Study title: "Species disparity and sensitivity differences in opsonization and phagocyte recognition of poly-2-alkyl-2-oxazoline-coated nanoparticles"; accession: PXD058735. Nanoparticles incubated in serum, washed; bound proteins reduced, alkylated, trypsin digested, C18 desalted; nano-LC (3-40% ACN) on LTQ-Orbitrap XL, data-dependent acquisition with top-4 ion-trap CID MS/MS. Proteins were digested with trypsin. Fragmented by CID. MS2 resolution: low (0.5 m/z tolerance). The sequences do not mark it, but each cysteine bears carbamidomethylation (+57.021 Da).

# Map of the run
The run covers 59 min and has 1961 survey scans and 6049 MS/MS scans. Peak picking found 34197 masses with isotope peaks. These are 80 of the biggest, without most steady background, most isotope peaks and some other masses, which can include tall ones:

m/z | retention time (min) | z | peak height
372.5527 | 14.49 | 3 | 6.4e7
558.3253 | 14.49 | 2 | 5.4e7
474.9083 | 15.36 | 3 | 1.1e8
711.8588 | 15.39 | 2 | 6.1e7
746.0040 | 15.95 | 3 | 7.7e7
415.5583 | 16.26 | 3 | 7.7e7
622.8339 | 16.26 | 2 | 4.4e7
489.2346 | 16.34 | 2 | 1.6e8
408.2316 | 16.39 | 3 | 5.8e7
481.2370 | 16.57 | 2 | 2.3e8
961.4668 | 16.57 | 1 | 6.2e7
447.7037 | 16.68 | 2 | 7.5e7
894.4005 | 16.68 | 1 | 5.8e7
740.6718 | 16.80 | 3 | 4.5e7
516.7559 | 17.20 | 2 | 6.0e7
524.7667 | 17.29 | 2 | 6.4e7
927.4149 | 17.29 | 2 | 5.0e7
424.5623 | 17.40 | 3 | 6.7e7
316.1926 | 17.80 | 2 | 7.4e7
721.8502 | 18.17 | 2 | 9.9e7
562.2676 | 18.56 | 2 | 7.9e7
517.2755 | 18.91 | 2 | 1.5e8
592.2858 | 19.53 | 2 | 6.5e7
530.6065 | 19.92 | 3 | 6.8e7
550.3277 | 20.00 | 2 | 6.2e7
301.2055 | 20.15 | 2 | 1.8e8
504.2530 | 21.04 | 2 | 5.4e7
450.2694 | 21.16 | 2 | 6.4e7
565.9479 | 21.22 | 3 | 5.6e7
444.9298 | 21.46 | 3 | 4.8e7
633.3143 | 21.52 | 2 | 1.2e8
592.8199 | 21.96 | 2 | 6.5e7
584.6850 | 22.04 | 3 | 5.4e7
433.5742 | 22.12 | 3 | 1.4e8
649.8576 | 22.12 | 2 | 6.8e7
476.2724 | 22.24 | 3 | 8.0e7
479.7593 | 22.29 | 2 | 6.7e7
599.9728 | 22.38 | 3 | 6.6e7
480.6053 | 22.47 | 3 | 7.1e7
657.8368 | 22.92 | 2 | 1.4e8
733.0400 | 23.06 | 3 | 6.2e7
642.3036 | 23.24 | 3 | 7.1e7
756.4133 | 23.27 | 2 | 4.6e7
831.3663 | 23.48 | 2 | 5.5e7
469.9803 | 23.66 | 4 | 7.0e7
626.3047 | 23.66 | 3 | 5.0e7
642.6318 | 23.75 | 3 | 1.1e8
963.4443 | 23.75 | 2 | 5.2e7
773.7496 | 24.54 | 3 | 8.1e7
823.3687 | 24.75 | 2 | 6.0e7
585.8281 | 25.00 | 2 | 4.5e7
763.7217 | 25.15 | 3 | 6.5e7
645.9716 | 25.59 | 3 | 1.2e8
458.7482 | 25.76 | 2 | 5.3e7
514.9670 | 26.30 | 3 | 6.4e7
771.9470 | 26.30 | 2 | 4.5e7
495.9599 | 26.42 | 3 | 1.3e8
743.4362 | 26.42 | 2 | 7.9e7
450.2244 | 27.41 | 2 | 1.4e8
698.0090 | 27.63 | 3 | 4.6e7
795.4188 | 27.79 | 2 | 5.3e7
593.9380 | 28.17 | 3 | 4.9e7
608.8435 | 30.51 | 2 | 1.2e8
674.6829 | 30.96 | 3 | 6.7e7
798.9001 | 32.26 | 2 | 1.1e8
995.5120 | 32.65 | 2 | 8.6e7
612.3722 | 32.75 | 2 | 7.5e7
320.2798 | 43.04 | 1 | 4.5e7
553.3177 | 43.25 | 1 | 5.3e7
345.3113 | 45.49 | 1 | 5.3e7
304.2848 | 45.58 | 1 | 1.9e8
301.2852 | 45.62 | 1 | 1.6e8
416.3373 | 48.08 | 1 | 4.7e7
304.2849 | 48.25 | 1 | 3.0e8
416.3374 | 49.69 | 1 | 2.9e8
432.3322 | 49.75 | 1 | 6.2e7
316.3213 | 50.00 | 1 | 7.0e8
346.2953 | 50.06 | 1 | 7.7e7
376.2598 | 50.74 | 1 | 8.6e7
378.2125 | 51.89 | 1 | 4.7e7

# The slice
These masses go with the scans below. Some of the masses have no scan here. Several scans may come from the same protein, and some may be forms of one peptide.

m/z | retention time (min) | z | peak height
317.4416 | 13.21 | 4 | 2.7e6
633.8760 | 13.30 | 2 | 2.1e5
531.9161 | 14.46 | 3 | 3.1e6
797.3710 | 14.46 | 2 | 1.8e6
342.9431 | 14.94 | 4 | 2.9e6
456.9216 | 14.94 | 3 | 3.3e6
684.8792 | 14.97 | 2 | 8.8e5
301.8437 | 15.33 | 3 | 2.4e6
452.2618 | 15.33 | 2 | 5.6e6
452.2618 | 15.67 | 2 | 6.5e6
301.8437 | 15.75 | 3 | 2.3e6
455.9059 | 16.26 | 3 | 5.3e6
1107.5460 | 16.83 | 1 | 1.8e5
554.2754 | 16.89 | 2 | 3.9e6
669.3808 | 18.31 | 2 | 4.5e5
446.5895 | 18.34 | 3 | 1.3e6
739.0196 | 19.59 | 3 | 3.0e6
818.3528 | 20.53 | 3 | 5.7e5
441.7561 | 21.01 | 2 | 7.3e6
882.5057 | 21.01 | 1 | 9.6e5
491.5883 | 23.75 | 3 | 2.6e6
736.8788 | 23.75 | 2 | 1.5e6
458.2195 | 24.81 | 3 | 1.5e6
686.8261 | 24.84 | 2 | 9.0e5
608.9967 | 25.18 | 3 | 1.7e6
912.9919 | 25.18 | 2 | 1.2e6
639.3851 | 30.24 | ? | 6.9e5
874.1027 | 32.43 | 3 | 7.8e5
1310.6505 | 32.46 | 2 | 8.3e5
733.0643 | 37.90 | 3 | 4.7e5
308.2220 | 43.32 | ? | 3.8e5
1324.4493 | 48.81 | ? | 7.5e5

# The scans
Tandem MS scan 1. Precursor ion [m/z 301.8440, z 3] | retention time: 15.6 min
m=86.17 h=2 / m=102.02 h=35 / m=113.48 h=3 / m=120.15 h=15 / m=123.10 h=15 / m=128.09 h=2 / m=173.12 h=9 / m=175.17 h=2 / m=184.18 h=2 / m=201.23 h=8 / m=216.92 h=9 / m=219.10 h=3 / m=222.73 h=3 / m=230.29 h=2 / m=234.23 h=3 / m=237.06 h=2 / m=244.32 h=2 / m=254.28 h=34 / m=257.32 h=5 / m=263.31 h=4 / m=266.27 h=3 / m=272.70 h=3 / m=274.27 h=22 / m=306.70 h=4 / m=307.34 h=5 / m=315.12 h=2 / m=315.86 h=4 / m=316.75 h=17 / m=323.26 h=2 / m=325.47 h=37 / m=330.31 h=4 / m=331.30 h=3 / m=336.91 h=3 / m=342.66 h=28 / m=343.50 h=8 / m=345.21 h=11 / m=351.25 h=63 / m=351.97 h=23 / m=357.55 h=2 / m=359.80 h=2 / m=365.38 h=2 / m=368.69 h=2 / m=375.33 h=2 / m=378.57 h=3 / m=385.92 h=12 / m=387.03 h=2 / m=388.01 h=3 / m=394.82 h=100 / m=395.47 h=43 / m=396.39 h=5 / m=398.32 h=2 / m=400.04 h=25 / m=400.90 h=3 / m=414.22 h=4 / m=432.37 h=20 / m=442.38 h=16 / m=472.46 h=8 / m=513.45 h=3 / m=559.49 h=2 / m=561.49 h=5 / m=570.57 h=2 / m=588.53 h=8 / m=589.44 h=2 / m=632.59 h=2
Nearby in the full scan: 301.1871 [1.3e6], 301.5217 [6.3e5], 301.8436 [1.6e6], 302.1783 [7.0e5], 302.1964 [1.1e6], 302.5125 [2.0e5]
Interpreted peaks:
imm. F: 120.15
y3²⁺: 173.12
y1: 175.17
y4²⁺: 216.92
b2: 254.28
y2: 274.27
b6²⁺: 315.86
y6-H2O²⁺: 316.75
b3 or y6²⁺: 325.47
y3: 345.21
y4: 432.37
b4: 472.46
b5: 559.49
Suggested sequence: RPAFSAVR
Match probability: 98%
From: Complement C1q subcomponent subunit A (C1QA, Q69DL0, Sus scrofa)

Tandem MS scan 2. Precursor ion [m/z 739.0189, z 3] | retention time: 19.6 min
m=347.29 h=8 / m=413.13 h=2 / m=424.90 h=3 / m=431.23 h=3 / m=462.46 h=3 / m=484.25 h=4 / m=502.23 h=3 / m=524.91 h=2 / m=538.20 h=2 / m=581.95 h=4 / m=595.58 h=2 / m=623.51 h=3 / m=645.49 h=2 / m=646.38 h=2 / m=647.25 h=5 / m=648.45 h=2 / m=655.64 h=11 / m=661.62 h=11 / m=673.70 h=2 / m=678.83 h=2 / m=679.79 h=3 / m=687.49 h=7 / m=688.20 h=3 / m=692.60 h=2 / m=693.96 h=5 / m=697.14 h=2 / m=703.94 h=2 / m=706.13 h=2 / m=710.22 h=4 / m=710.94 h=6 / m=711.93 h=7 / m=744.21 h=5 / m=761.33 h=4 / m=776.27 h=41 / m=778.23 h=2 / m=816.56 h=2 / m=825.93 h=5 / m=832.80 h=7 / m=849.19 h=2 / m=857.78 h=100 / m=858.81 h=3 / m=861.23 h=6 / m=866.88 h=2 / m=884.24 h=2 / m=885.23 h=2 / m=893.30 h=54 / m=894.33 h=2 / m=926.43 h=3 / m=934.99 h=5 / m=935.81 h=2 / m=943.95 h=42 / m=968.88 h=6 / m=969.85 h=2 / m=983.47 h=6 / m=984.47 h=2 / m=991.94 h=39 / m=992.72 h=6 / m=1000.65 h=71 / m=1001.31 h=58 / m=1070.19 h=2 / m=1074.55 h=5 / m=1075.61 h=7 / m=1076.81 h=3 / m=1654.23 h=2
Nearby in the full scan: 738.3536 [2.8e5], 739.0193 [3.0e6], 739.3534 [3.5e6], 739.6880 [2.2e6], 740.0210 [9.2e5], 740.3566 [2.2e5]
Interpreted peaks:
y3: 347.29
y7²⁺: 424.90
b4: 431.23
b5-H2O: 484.25
b5: 502.23
y10²⁺: 581.95
b6-H2O: 647.25
y11²⁺: 655.64
y17-H2O³⁺: 661.62
b7-NH3: 761.33
y13²⁺: 776.27
b7: 778.23
y14²⁺: 857.78
y15²⁺: 893.30
y16²⁺: 943.95
y17-H2O²⁺ or y17-NH3²⁺: 991.94
y17²⁺: 1000.65
Suggested sequence: SQNTAYLQM[Oxidation]NSLRTEDTAR
Match probability: 99%
From: IgG heavy chain (IGHG, L8B0W0, Sus scrofa)

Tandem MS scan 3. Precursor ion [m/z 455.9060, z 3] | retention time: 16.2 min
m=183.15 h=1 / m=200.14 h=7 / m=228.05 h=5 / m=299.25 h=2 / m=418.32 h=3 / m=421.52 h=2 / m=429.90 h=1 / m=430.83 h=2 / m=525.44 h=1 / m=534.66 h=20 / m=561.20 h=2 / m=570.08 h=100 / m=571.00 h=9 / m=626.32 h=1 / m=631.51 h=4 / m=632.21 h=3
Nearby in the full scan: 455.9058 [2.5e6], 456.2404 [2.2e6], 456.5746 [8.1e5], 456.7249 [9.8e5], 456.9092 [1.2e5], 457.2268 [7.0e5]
Interpreted peaks:
a2: 200.14
b2: 228.05
y9²⁺: 534.66
y10²⁺: 570.08
Suggested sequence: NLASRPYSLHAH
Match probability: 80%
From: Coagulation factor V (F5, Q9GLP1, Sus scrofa), if the peptide is right

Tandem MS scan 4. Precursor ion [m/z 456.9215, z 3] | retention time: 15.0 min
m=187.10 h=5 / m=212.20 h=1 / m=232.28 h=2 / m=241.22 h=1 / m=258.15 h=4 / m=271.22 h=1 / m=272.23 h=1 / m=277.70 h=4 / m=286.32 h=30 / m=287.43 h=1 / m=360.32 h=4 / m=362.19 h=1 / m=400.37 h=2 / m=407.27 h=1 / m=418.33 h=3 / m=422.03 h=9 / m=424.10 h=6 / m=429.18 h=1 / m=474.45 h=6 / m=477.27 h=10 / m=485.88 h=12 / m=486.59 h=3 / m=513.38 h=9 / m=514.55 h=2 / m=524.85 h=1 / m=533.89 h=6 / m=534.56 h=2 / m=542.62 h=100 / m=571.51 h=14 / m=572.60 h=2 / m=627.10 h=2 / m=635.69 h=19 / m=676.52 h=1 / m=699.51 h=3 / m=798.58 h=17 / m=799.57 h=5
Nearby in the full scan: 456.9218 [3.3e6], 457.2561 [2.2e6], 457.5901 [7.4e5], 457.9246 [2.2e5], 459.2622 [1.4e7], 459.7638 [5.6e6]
Interpreted peaks:
b2 or y5²⁺: 286.32
y3: 360.32
y7²⁺: 422.03
y10³⁺: 424.10
y4: 474.45
y8²⁺: 485.88
y9²⁺: 542.62
y5: 571.51
y5+i: 572.60
y10²⁺: 635.69
b6: 798.58
b6+i: 799.57
Suggested sequence: VWIQRDPNKGR
Match probability: 95%
From: Complement C1q subcomponent subunit A (C1QA, Q69DL0, Sus scrofa)

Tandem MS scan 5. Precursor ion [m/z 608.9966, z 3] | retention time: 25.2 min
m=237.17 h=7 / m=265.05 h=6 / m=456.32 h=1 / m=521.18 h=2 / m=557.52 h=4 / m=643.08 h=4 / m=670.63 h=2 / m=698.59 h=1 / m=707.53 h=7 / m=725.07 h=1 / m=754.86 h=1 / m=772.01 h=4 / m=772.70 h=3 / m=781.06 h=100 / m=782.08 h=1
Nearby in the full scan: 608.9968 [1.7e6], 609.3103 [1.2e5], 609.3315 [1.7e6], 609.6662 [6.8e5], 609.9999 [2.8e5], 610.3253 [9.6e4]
Interpreted peaks:
a2: 237.17
b2: 265.05
y5: 557.52
y11²⁺: 643.08
y12²⁺: 707.53
y13-H2O²⁺: 772.01
y13²⁺: 781.06
Suggested sequence: TYFEKTQEQLTPLVK
Match probability: 90%
From: Apolipoprotein A-II (APOA2, A0A4X1VK69, Sus scrofa)

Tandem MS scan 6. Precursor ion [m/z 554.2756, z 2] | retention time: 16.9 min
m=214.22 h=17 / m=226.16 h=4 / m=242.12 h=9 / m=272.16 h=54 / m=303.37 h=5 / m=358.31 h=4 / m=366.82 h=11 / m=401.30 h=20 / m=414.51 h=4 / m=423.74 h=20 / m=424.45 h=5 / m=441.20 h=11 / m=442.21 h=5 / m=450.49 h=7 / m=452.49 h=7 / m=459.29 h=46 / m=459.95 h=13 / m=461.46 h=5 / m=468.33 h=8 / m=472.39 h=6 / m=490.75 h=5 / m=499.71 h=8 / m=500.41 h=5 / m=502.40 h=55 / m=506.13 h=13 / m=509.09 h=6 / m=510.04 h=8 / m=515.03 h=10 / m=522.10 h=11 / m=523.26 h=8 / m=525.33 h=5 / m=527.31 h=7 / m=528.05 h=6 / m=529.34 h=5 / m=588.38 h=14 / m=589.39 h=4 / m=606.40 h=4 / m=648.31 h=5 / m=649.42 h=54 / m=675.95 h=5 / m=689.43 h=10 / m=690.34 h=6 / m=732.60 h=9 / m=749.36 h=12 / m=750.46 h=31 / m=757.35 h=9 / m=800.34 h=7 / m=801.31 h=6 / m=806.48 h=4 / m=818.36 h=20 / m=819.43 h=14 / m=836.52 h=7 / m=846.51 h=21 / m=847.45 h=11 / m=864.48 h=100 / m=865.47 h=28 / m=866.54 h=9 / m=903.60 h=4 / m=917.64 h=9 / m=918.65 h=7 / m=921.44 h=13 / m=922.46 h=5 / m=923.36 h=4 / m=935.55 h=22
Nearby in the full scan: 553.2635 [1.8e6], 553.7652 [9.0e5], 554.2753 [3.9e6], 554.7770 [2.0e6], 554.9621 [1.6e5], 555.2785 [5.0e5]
Interpreted peaks:
b3-H2O: 226.16
y2: 272.16
b4: 358.31
y3: 401.30
b5-H2O: 441.20
b5: 459.29
y8²⁺: 468.33
y4: 502.40
b6-H2O: 588.38
b6: 606.40
y5: 649.42
b7-H2O: 689.43
y6: 750.46
b8-H2O: 818.36
b8: 836.52
y7-H2O: 846.51
y7: 864.48
y7+i: 865.47
y8: 935.55
Suggested sequence: ATANTFTEPR
Match probability: 99%
From: a variant or close relative of Coagulation factor V (F5, Q9GLP1, Sus scrofa)

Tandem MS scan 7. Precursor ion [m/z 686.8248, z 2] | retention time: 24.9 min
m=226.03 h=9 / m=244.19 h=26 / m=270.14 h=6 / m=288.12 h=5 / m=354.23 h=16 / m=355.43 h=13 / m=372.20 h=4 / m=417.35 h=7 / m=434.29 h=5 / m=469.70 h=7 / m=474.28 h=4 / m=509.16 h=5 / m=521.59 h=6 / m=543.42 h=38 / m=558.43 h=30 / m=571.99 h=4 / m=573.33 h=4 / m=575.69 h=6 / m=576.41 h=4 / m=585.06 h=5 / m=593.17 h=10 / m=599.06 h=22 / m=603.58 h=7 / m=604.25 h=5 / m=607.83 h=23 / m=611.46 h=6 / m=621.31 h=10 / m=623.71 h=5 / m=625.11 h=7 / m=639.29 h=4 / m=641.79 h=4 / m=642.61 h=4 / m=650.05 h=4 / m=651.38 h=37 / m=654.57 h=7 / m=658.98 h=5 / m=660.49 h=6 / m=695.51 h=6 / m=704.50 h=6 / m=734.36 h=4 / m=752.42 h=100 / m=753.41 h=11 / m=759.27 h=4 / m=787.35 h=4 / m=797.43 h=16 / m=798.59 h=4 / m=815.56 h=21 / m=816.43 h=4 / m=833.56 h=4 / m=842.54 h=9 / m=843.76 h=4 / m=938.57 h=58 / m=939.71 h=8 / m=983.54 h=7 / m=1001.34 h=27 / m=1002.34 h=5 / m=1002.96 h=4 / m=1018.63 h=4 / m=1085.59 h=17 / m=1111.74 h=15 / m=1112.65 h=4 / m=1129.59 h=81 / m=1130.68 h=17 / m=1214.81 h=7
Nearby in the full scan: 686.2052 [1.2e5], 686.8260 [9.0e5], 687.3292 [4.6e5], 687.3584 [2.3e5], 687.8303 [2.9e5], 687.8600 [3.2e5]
Interpreted peaks:
y2: 244.19
b3-H2O: 270.14
b3: 288.12
y3-H2O: 354.23
y3: 372.20
b4-H2O: 417.35
y8²⁺: 543.42
y4: 558.43
y9-H2O²⁺: 599.06
y9²⁺: 607.83
b5: 621.31
y10²⁺: 651.38
b6-H2O: 660.49
y5: 695.51
y6: 752.42
y6+i: 753.41
b7-H2O: 797.43
b7-H2O+i: 798.59
b7: 815.56
b7+i: 816.43
y7: 938.57
y7+i: 939.71
b8-H2O: 983.54
y8: 1085.59
b9: 1129.59
b9+i: 1130.68
Suggested sequence: ASEFWGHWQPK
Match probability: 99%
From: Coagulation factor V (F5, Q9GLP1, Sus scrofa)

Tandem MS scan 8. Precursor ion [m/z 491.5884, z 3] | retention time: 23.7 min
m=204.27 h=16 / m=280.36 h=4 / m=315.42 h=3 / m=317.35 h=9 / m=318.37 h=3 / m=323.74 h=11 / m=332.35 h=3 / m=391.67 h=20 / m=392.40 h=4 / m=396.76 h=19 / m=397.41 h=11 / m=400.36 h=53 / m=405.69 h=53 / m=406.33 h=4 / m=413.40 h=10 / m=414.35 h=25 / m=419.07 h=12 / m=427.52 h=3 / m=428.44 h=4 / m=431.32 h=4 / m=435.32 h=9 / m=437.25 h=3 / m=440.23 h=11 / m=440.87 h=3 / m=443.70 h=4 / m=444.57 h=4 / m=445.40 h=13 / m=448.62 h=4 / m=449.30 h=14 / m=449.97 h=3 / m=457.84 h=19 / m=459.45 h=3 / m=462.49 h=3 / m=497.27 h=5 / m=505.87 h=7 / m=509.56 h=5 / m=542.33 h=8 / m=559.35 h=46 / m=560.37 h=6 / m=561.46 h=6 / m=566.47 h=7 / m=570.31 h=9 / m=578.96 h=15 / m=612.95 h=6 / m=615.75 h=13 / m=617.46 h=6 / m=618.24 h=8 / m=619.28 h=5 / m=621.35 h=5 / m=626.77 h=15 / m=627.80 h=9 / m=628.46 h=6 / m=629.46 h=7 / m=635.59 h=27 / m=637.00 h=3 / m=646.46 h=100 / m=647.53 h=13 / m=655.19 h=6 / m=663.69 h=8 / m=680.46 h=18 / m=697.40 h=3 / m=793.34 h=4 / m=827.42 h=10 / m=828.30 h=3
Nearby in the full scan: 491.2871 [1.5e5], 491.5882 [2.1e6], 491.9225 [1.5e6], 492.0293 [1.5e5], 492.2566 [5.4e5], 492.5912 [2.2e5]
Interpreted peaks:
y2: 204.27
y3: 317.35
y6²⁺: 323.74
y7²⁺: 397.41
b7-H2O²⁺ or b7-NH3²⁺: 405.69
b7²⁺: 414.35
y4: 445.40
b8²⁺: 457.84
y5: 559.35
y5+i: 560.37
b5: 566.47
b10²⁺: 578.96
y6-NH3: 629.46
b11²⁺: 635.59
y11²⁺: 637.00
y6: 646.46
y6+i: 647.53
b6: 680.46
b7: 827.42
b7+i: 828.30
Suggested sequence: SLHLDNFSNQIGK
Match probability: 99%
From: Coagulation factor V (F5, Q9GLP1, Sus scrofa)

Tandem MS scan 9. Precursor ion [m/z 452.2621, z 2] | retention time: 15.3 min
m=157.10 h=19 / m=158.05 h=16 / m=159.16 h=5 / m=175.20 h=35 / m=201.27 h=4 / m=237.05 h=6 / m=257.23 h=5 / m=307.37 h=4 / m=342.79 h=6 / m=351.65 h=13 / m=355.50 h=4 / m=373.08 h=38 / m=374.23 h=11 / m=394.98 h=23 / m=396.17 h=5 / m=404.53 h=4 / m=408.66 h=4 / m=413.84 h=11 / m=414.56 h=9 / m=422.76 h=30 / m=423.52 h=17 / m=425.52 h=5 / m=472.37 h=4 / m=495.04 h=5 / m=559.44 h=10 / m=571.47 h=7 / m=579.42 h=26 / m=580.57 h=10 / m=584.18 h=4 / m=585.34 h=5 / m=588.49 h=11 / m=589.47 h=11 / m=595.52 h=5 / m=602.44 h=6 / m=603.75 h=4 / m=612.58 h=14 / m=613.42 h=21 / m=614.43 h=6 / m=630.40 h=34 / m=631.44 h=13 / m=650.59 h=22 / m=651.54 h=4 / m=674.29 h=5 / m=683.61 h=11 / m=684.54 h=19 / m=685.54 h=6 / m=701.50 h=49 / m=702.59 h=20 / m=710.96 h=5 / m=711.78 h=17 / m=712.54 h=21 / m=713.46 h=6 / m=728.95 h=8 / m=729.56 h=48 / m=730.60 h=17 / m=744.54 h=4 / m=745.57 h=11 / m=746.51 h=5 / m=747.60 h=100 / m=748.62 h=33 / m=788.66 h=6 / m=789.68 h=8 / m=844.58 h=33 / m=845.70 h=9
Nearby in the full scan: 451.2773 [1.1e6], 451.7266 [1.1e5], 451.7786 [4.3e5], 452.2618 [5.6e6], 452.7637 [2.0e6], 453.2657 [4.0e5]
The same neutral mass as scan 1, at another charge and at about the same time. The peaks in common include scan 1's b4, b5 and y1.
Interpreted peaks:
y1: 175.20
y2-NH3: 257.23
b3-H2O: 307.37
b4: 472.37
b5: 559.44
y5: 579.42
y5+i: 580.57
a6: 602.44
b6-NH3: 613.42
b6-NH3+i: 614.43
b6: 630.40
b6+i: 631.44
y6: 650.59
y6+i: 651.54
b7-NH3: 712.54
b7-NH3+i: 713.46
b7: 729.56
b7+i: 730.60
y7: 747.60
y7+i: 748.62
Suggested sequence: RPAFSAVR
Match probability: 99%
From: Complement C1q subcomponent subunit A (C1QA, Q69DL0, Sus scrofa)

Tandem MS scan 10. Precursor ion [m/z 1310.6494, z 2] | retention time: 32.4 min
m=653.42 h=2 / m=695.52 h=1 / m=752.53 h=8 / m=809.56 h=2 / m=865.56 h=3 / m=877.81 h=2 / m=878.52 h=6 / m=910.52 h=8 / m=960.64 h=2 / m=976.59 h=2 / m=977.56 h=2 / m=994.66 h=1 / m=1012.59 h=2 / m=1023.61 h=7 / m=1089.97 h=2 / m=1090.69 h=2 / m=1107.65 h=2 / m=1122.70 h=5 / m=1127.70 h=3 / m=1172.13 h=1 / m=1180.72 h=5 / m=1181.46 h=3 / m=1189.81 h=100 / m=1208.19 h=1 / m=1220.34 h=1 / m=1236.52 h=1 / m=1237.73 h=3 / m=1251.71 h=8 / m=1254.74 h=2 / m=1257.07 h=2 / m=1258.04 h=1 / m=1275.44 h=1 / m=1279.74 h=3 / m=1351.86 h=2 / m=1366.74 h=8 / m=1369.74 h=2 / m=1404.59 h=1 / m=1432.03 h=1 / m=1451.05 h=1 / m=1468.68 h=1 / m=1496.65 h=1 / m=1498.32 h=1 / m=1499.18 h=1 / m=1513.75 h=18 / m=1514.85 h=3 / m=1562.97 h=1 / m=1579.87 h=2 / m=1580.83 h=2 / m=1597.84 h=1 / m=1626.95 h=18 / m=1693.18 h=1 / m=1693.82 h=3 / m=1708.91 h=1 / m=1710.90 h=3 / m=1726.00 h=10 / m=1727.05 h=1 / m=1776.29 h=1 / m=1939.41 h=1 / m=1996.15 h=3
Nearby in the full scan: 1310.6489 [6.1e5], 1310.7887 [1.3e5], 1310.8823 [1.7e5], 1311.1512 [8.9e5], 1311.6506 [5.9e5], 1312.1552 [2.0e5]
Interpreted peaks:
y7: 809.56
b9-NH3: 878.52
y8: 910.52
b10-NH3: 977.56
y9: 1023.61
b11-NH3: 1090.69
y10: 1122.70
y22-H2O²⁺: 1180.72
y22²⁺: 1189.81
b12-NH3: 1237.73
y11: 1251.71
b12: 1254.74
b13-H2O: 1351.86
y12: 1366.74
b13: 1369.74
y13: 1513.75
y13+i: 1514.85
b15-H2O: 1579.87
b15-NH3: 1580.83
b15: 1597.84
y14: 1626.95
b16-NH3: 1693.82
b16: 1710.90
y15: 1726.00
y15+i: 1727.05
y18: 1996.15
Suggested sequence: QNPPTSGNVVIFDEVITNQEGAYK
Match probability: 99%
From: Complement C1q subcomponent subunit A (C1QA, Q69DL0, Sus scrofa)

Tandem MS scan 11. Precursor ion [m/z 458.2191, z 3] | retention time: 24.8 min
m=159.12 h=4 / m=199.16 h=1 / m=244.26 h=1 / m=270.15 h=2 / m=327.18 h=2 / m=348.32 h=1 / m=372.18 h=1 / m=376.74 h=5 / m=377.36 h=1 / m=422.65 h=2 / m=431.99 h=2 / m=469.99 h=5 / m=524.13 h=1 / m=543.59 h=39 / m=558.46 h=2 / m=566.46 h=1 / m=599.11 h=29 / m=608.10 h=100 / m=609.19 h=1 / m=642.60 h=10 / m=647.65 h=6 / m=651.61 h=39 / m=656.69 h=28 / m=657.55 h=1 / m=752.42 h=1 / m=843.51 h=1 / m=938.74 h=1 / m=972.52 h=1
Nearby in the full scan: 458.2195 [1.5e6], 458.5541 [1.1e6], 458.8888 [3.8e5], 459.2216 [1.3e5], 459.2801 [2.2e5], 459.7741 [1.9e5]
Same neutral mass as scan 7, in a different charge state and at about the same time. The peaks in common include that scan's y6, y8²⁺, y9²⁺ and y10²⁺.
Interpreted peaks:
b3-H2O: 270.15
y6²⁺: 376.74
y7²⁺: 469.99
y8²⁺: 543.59
y9-H2O²⁺: 599.11
y9²⁺: 608.10
y10-H2O²⁺: 642.60
y10²⁺: 651.61
y6: 752.42
Suggested sequence: ASEFWGHWQPK
Match probability: 99%
From: Coagulation factor V (F5, Q9GLP1, Sus scrofa)

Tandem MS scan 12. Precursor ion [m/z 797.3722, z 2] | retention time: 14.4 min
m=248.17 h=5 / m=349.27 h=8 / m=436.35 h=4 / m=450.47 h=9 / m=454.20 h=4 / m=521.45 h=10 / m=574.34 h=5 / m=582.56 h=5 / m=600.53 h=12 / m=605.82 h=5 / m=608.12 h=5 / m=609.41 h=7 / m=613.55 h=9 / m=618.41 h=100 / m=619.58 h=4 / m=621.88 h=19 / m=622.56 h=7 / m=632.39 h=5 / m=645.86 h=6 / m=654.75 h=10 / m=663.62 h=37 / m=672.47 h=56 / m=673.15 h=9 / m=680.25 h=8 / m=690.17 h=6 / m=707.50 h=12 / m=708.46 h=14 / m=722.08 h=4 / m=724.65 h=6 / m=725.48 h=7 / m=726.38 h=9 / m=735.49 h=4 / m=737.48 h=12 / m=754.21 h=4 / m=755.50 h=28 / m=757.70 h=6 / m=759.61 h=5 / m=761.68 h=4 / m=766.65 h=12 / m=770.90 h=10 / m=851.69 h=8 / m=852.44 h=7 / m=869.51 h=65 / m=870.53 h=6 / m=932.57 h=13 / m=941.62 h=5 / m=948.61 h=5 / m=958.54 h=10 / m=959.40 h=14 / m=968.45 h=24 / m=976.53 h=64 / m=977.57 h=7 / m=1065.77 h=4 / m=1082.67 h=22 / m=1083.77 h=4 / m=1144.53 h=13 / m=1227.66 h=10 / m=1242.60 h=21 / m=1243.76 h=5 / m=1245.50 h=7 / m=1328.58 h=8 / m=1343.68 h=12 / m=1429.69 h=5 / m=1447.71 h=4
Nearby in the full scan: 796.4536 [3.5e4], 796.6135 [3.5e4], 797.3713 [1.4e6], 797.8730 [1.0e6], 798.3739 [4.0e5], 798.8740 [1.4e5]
Interpreted peaks:
y2: 248.17
y3: 349.27
y4: 450.47
y5: 521.45
b5-H2O: 608.12
y6: 618.41
y6+i: 619.58
y11²⁺: 621.88
y12-H2O²⁺: 663.62
y12²⁺: 672.47
b6-NH3: 708.46
b6: 725.48
y7-H2O: 737.48
y7: 755.50
y8: 869.51
y8+i: 870.53
b8-H2O: 958.54
b8-NH3: 959.40
y9: 968.45
b8: 976.53
b8+i: 977.57
y10: 1082.67
y10+i: 1083.77
b10: 1144.53
b11-H2O: 1227.66
y11: 1242.60
y11+i: 1243.76
b11: 1245.50
b12-H2O: 1328.58
y12: 1343.68
b13-H2O: 1429.69
b13: 1447.71
Suggested sequence: SYTCNVNHPATTTK
Match probability: 99%
From: IgG heavy chain (IGHG, L8B0W0, Sus scrofa)

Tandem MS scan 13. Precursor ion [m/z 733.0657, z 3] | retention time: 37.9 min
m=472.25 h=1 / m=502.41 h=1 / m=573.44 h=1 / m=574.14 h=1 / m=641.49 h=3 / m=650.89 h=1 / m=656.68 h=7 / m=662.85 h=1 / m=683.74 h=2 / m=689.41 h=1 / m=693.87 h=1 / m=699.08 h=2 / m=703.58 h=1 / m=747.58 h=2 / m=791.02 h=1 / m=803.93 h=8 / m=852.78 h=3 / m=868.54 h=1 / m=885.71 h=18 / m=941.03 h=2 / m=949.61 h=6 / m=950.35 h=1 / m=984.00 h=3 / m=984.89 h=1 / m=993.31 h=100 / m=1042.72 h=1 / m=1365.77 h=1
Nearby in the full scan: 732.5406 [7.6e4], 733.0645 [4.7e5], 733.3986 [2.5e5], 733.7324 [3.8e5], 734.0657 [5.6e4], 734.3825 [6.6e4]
Interpreted peaks:
y13²⁺: 747.58
y14²⁺: 803.93
y15²⁺: 885.71
y17-H2O²⁺: 984.00
y17²⁺: 993.31
y12: 1365.77
Suggested sequence: LVSQYLQTVTDFGKDLIEK
Match probability: 99%
From: Apolipoprotein A-II (APOA2, A0A4X1VK69, Sus scrofa)

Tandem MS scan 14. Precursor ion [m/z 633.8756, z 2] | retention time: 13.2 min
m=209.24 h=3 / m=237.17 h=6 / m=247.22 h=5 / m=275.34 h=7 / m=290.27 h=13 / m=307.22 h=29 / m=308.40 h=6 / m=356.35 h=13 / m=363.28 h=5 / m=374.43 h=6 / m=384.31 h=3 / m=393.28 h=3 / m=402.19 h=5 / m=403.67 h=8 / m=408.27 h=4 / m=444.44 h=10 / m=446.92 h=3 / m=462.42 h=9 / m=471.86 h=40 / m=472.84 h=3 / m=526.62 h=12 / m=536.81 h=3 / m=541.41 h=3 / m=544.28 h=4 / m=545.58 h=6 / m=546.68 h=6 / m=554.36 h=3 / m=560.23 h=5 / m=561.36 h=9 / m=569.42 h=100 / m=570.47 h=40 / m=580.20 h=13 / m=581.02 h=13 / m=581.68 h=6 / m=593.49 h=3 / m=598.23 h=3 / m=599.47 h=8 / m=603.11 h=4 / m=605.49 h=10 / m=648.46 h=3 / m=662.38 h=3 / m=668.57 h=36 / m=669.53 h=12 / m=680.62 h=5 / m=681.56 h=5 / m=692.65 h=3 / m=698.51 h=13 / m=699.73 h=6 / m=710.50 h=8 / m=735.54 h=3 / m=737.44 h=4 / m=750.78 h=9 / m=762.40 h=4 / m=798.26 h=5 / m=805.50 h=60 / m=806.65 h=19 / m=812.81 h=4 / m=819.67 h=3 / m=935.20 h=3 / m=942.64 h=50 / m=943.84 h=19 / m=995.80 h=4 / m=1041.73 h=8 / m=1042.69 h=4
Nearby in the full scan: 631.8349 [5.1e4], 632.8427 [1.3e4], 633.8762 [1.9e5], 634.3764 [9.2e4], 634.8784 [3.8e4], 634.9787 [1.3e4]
Interpreted peaks:
b2-NH3: 209.24
b3-H2O: 307.22
b4-H2O: 444.44
b4: 462.42
y8²⁺: 471.86
y5: 569.42
y5+i: 570.47
b5: 599.47
y6: 668.57
y6+i: 669.53
b6: 698.51
y7: 805.50
y7+i: 806.65
y8: 942.64
y8+i: 943.84
b9: 995.80
y9: 1041.73
y9+i: 1042.69
Suggested sequence: KPVHHVPLSPR
Match probability: 98%
From: Coagulation factor V (F5, Q9GLP1, Sus scrofa)

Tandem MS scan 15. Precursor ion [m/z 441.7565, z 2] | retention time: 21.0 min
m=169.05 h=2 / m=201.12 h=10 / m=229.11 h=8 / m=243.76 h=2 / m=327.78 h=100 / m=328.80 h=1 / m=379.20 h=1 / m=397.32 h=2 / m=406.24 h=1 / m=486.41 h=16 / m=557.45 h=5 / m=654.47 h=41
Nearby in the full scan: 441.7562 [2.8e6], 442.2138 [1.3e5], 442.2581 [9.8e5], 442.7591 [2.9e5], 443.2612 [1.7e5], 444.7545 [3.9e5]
Interpreted peaks:
a2: 201.12
b2: 229.11
y4²⁺: 243.76
y6²⁺: 327.78
b4-H2O: 379.20
b4: 397.32
y4: 486.41
y5: 557.45
y6: 654.47
Suggested sequence: DLPAPITR
Match probability: 90%
From: IgG heavy chain (IGHG, L8B0W0, Sus scrofa)

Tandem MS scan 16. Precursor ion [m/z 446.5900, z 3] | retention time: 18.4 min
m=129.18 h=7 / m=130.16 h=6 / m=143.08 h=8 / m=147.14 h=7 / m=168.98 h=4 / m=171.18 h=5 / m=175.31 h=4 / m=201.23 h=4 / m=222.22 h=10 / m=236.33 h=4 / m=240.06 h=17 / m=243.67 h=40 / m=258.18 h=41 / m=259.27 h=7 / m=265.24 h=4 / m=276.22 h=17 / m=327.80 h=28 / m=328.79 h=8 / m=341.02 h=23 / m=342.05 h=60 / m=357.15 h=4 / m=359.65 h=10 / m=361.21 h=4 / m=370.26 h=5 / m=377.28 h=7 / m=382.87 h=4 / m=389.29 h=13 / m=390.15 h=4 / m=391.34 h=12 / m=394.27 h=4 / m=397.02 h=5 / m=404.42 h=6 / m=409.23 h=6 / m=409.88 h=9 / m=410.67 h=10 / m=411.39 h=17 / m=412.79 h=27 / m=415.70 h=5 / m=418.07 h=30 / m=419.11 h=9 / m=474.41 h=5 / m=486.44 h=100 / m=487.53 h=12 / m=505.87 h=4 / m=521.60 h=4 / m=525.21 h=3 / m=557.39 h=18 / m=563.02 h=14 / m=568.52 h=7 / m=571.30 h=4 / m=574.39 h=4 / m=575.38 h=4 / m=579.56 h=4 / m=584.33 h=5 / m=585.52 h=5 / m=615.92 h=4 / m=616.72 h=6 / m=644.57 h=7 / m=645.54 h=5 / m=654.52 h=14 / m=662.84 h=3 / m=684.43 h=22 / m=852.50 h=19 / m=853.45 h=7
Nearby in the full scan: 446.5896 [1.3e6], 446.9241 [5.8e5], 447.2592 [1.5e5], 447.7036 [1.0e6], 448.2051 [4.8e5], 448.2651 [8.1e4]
Against scan 15, the neutral mass is about 455.25 Da heavier. Shared peaks include that scan's y4, y4²⁺, y5, y6 and y6²⁺. Moved by the same mass: that scan's b2 to 684.43 (b6 here), b4 to 852.50 (b8 here).
Interpreted peaks:
y4²⁺: 243.67
y2-H2O: 258.18
y2: 276.22
y6²⁺: 327.80
y3: 389.29
y3+i: 390.15
b7²⁺: 391.34
y4: 486.44
y4+i: 487.53
y9²⁺: 505.87
y5: 557.39
y10²⁺: 563.02
b5: 571.30
y6: 654.52
b6: 684.43
b8: 852.50
b8+i: 853.45
Suggested sequence: VNNKDLPAPITR
Match probability: 99%
From: IgG heavy chain (IGHG, L8B0W0, Sus scrofa)

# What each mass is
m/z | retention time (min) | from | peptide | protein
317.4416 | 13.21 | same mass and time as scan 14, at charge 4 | KPVHHVPLSPR | F5
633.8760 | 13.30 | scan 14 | KPVHHVPLSPR | F5
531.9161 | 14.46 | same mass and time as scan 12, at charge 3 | SYTCNVNHPATTTK | IGHG
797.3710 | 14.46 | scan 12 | SYTCNVNHPATTTK | IGHG
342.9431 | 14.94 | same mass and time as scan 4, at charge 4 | VWIQRDPNKGR | C1QA
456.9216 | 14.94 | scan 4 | VWIQRDPNKGR | C1QA
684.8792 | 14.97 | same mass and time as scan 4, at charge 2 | VWIQRDPNKGR | C1QA
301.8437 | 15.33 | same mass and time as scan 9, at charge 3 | RPAFSAVR | C1QA
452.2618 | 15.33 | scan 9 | RPAFSAVR | C1QA
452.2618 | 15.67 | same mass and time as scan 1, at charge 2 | RPAFSAVR | C1QA
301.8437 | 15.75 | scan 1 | RPAFSAVR | C1QA
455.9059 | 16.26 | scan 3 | NLASRPYSLHAH (uncertain) | F5, if the peptide is right
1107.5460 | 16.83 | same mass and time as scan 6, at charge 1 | ATANTFTEPR | a variant or close relative of F5
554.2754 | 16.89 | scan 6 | ATANTFTEPR | a variant or close relative of F5
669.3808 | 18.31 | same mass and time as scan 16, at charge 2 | VNNKDLPAPITR | IGHG
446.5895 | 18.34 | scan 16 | VNNKDLPAPITR | IGHG
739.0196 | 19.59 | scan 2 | SQNTAYLQM[Oxidation]NSLRTEDTAR | IGHG
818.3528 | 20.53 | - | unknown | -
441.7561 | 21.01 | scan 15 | DLPAPITR | IGHG
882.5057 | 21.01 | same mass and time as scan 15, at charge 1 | DLPAPITR | IGHG
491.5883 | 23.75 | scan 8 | SLHLDNFSNQIGK | F5
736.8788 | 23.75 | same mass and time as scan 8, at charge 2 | SLHLDNFSNQIGK | F5
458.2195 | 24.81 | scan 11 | ASEFWGHWQPK | F5
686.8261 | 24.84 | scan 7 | ASEFWGHWQPK | F5
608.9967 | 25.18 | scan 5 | TYFEKTQEQLTPLVK | APOA2
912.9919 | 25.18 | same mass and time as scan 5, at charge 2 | TYFEKTQEQLTPLVK | APOA2
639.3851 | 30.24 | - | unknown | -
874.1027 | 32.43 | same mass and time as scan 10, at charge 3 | QNPPTSGNVVIFDEVITNQEGAYK | C1QA
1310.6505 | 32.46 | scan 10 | QNPPTSGNVVIFDEVITNQEGAYK | C1QA
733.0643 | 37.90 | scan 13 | LVSQYLQTVTDFGKDLIEK | APOA2
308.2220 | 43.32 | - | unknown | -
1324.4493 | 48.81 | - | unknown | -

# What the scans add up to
- Scans 1, 4, 9 and 10: 3 peptides of Complement C1q subcomponent subunit A (C1QA, Q69DL0, Sus scrofa). These scans cover residues 116-147 and 217-227 of its 247 residues.
- Scans 2, 12, 15 and 16: 4 peptides of IgG heavy chain (IGHG, L8B0W0, Sus scrofa). These scans cover residues 94-112, 212-225 and 334-345 of its 460 residues.
- Scans 5 and 13: 2 peptides of Apolipoprotein A-II (APOA2, A0A4X1VK69, Sus scrofa). These scans cover residues 33-51 and 63-77 of its 100 residues.
- Scans 6, 7, 8, 11 and 14: 4 peptides of Coagulation factor V (F5, Q9GLP1, Sus scrofa) or of its close relatives. Scan 3 may belong here too.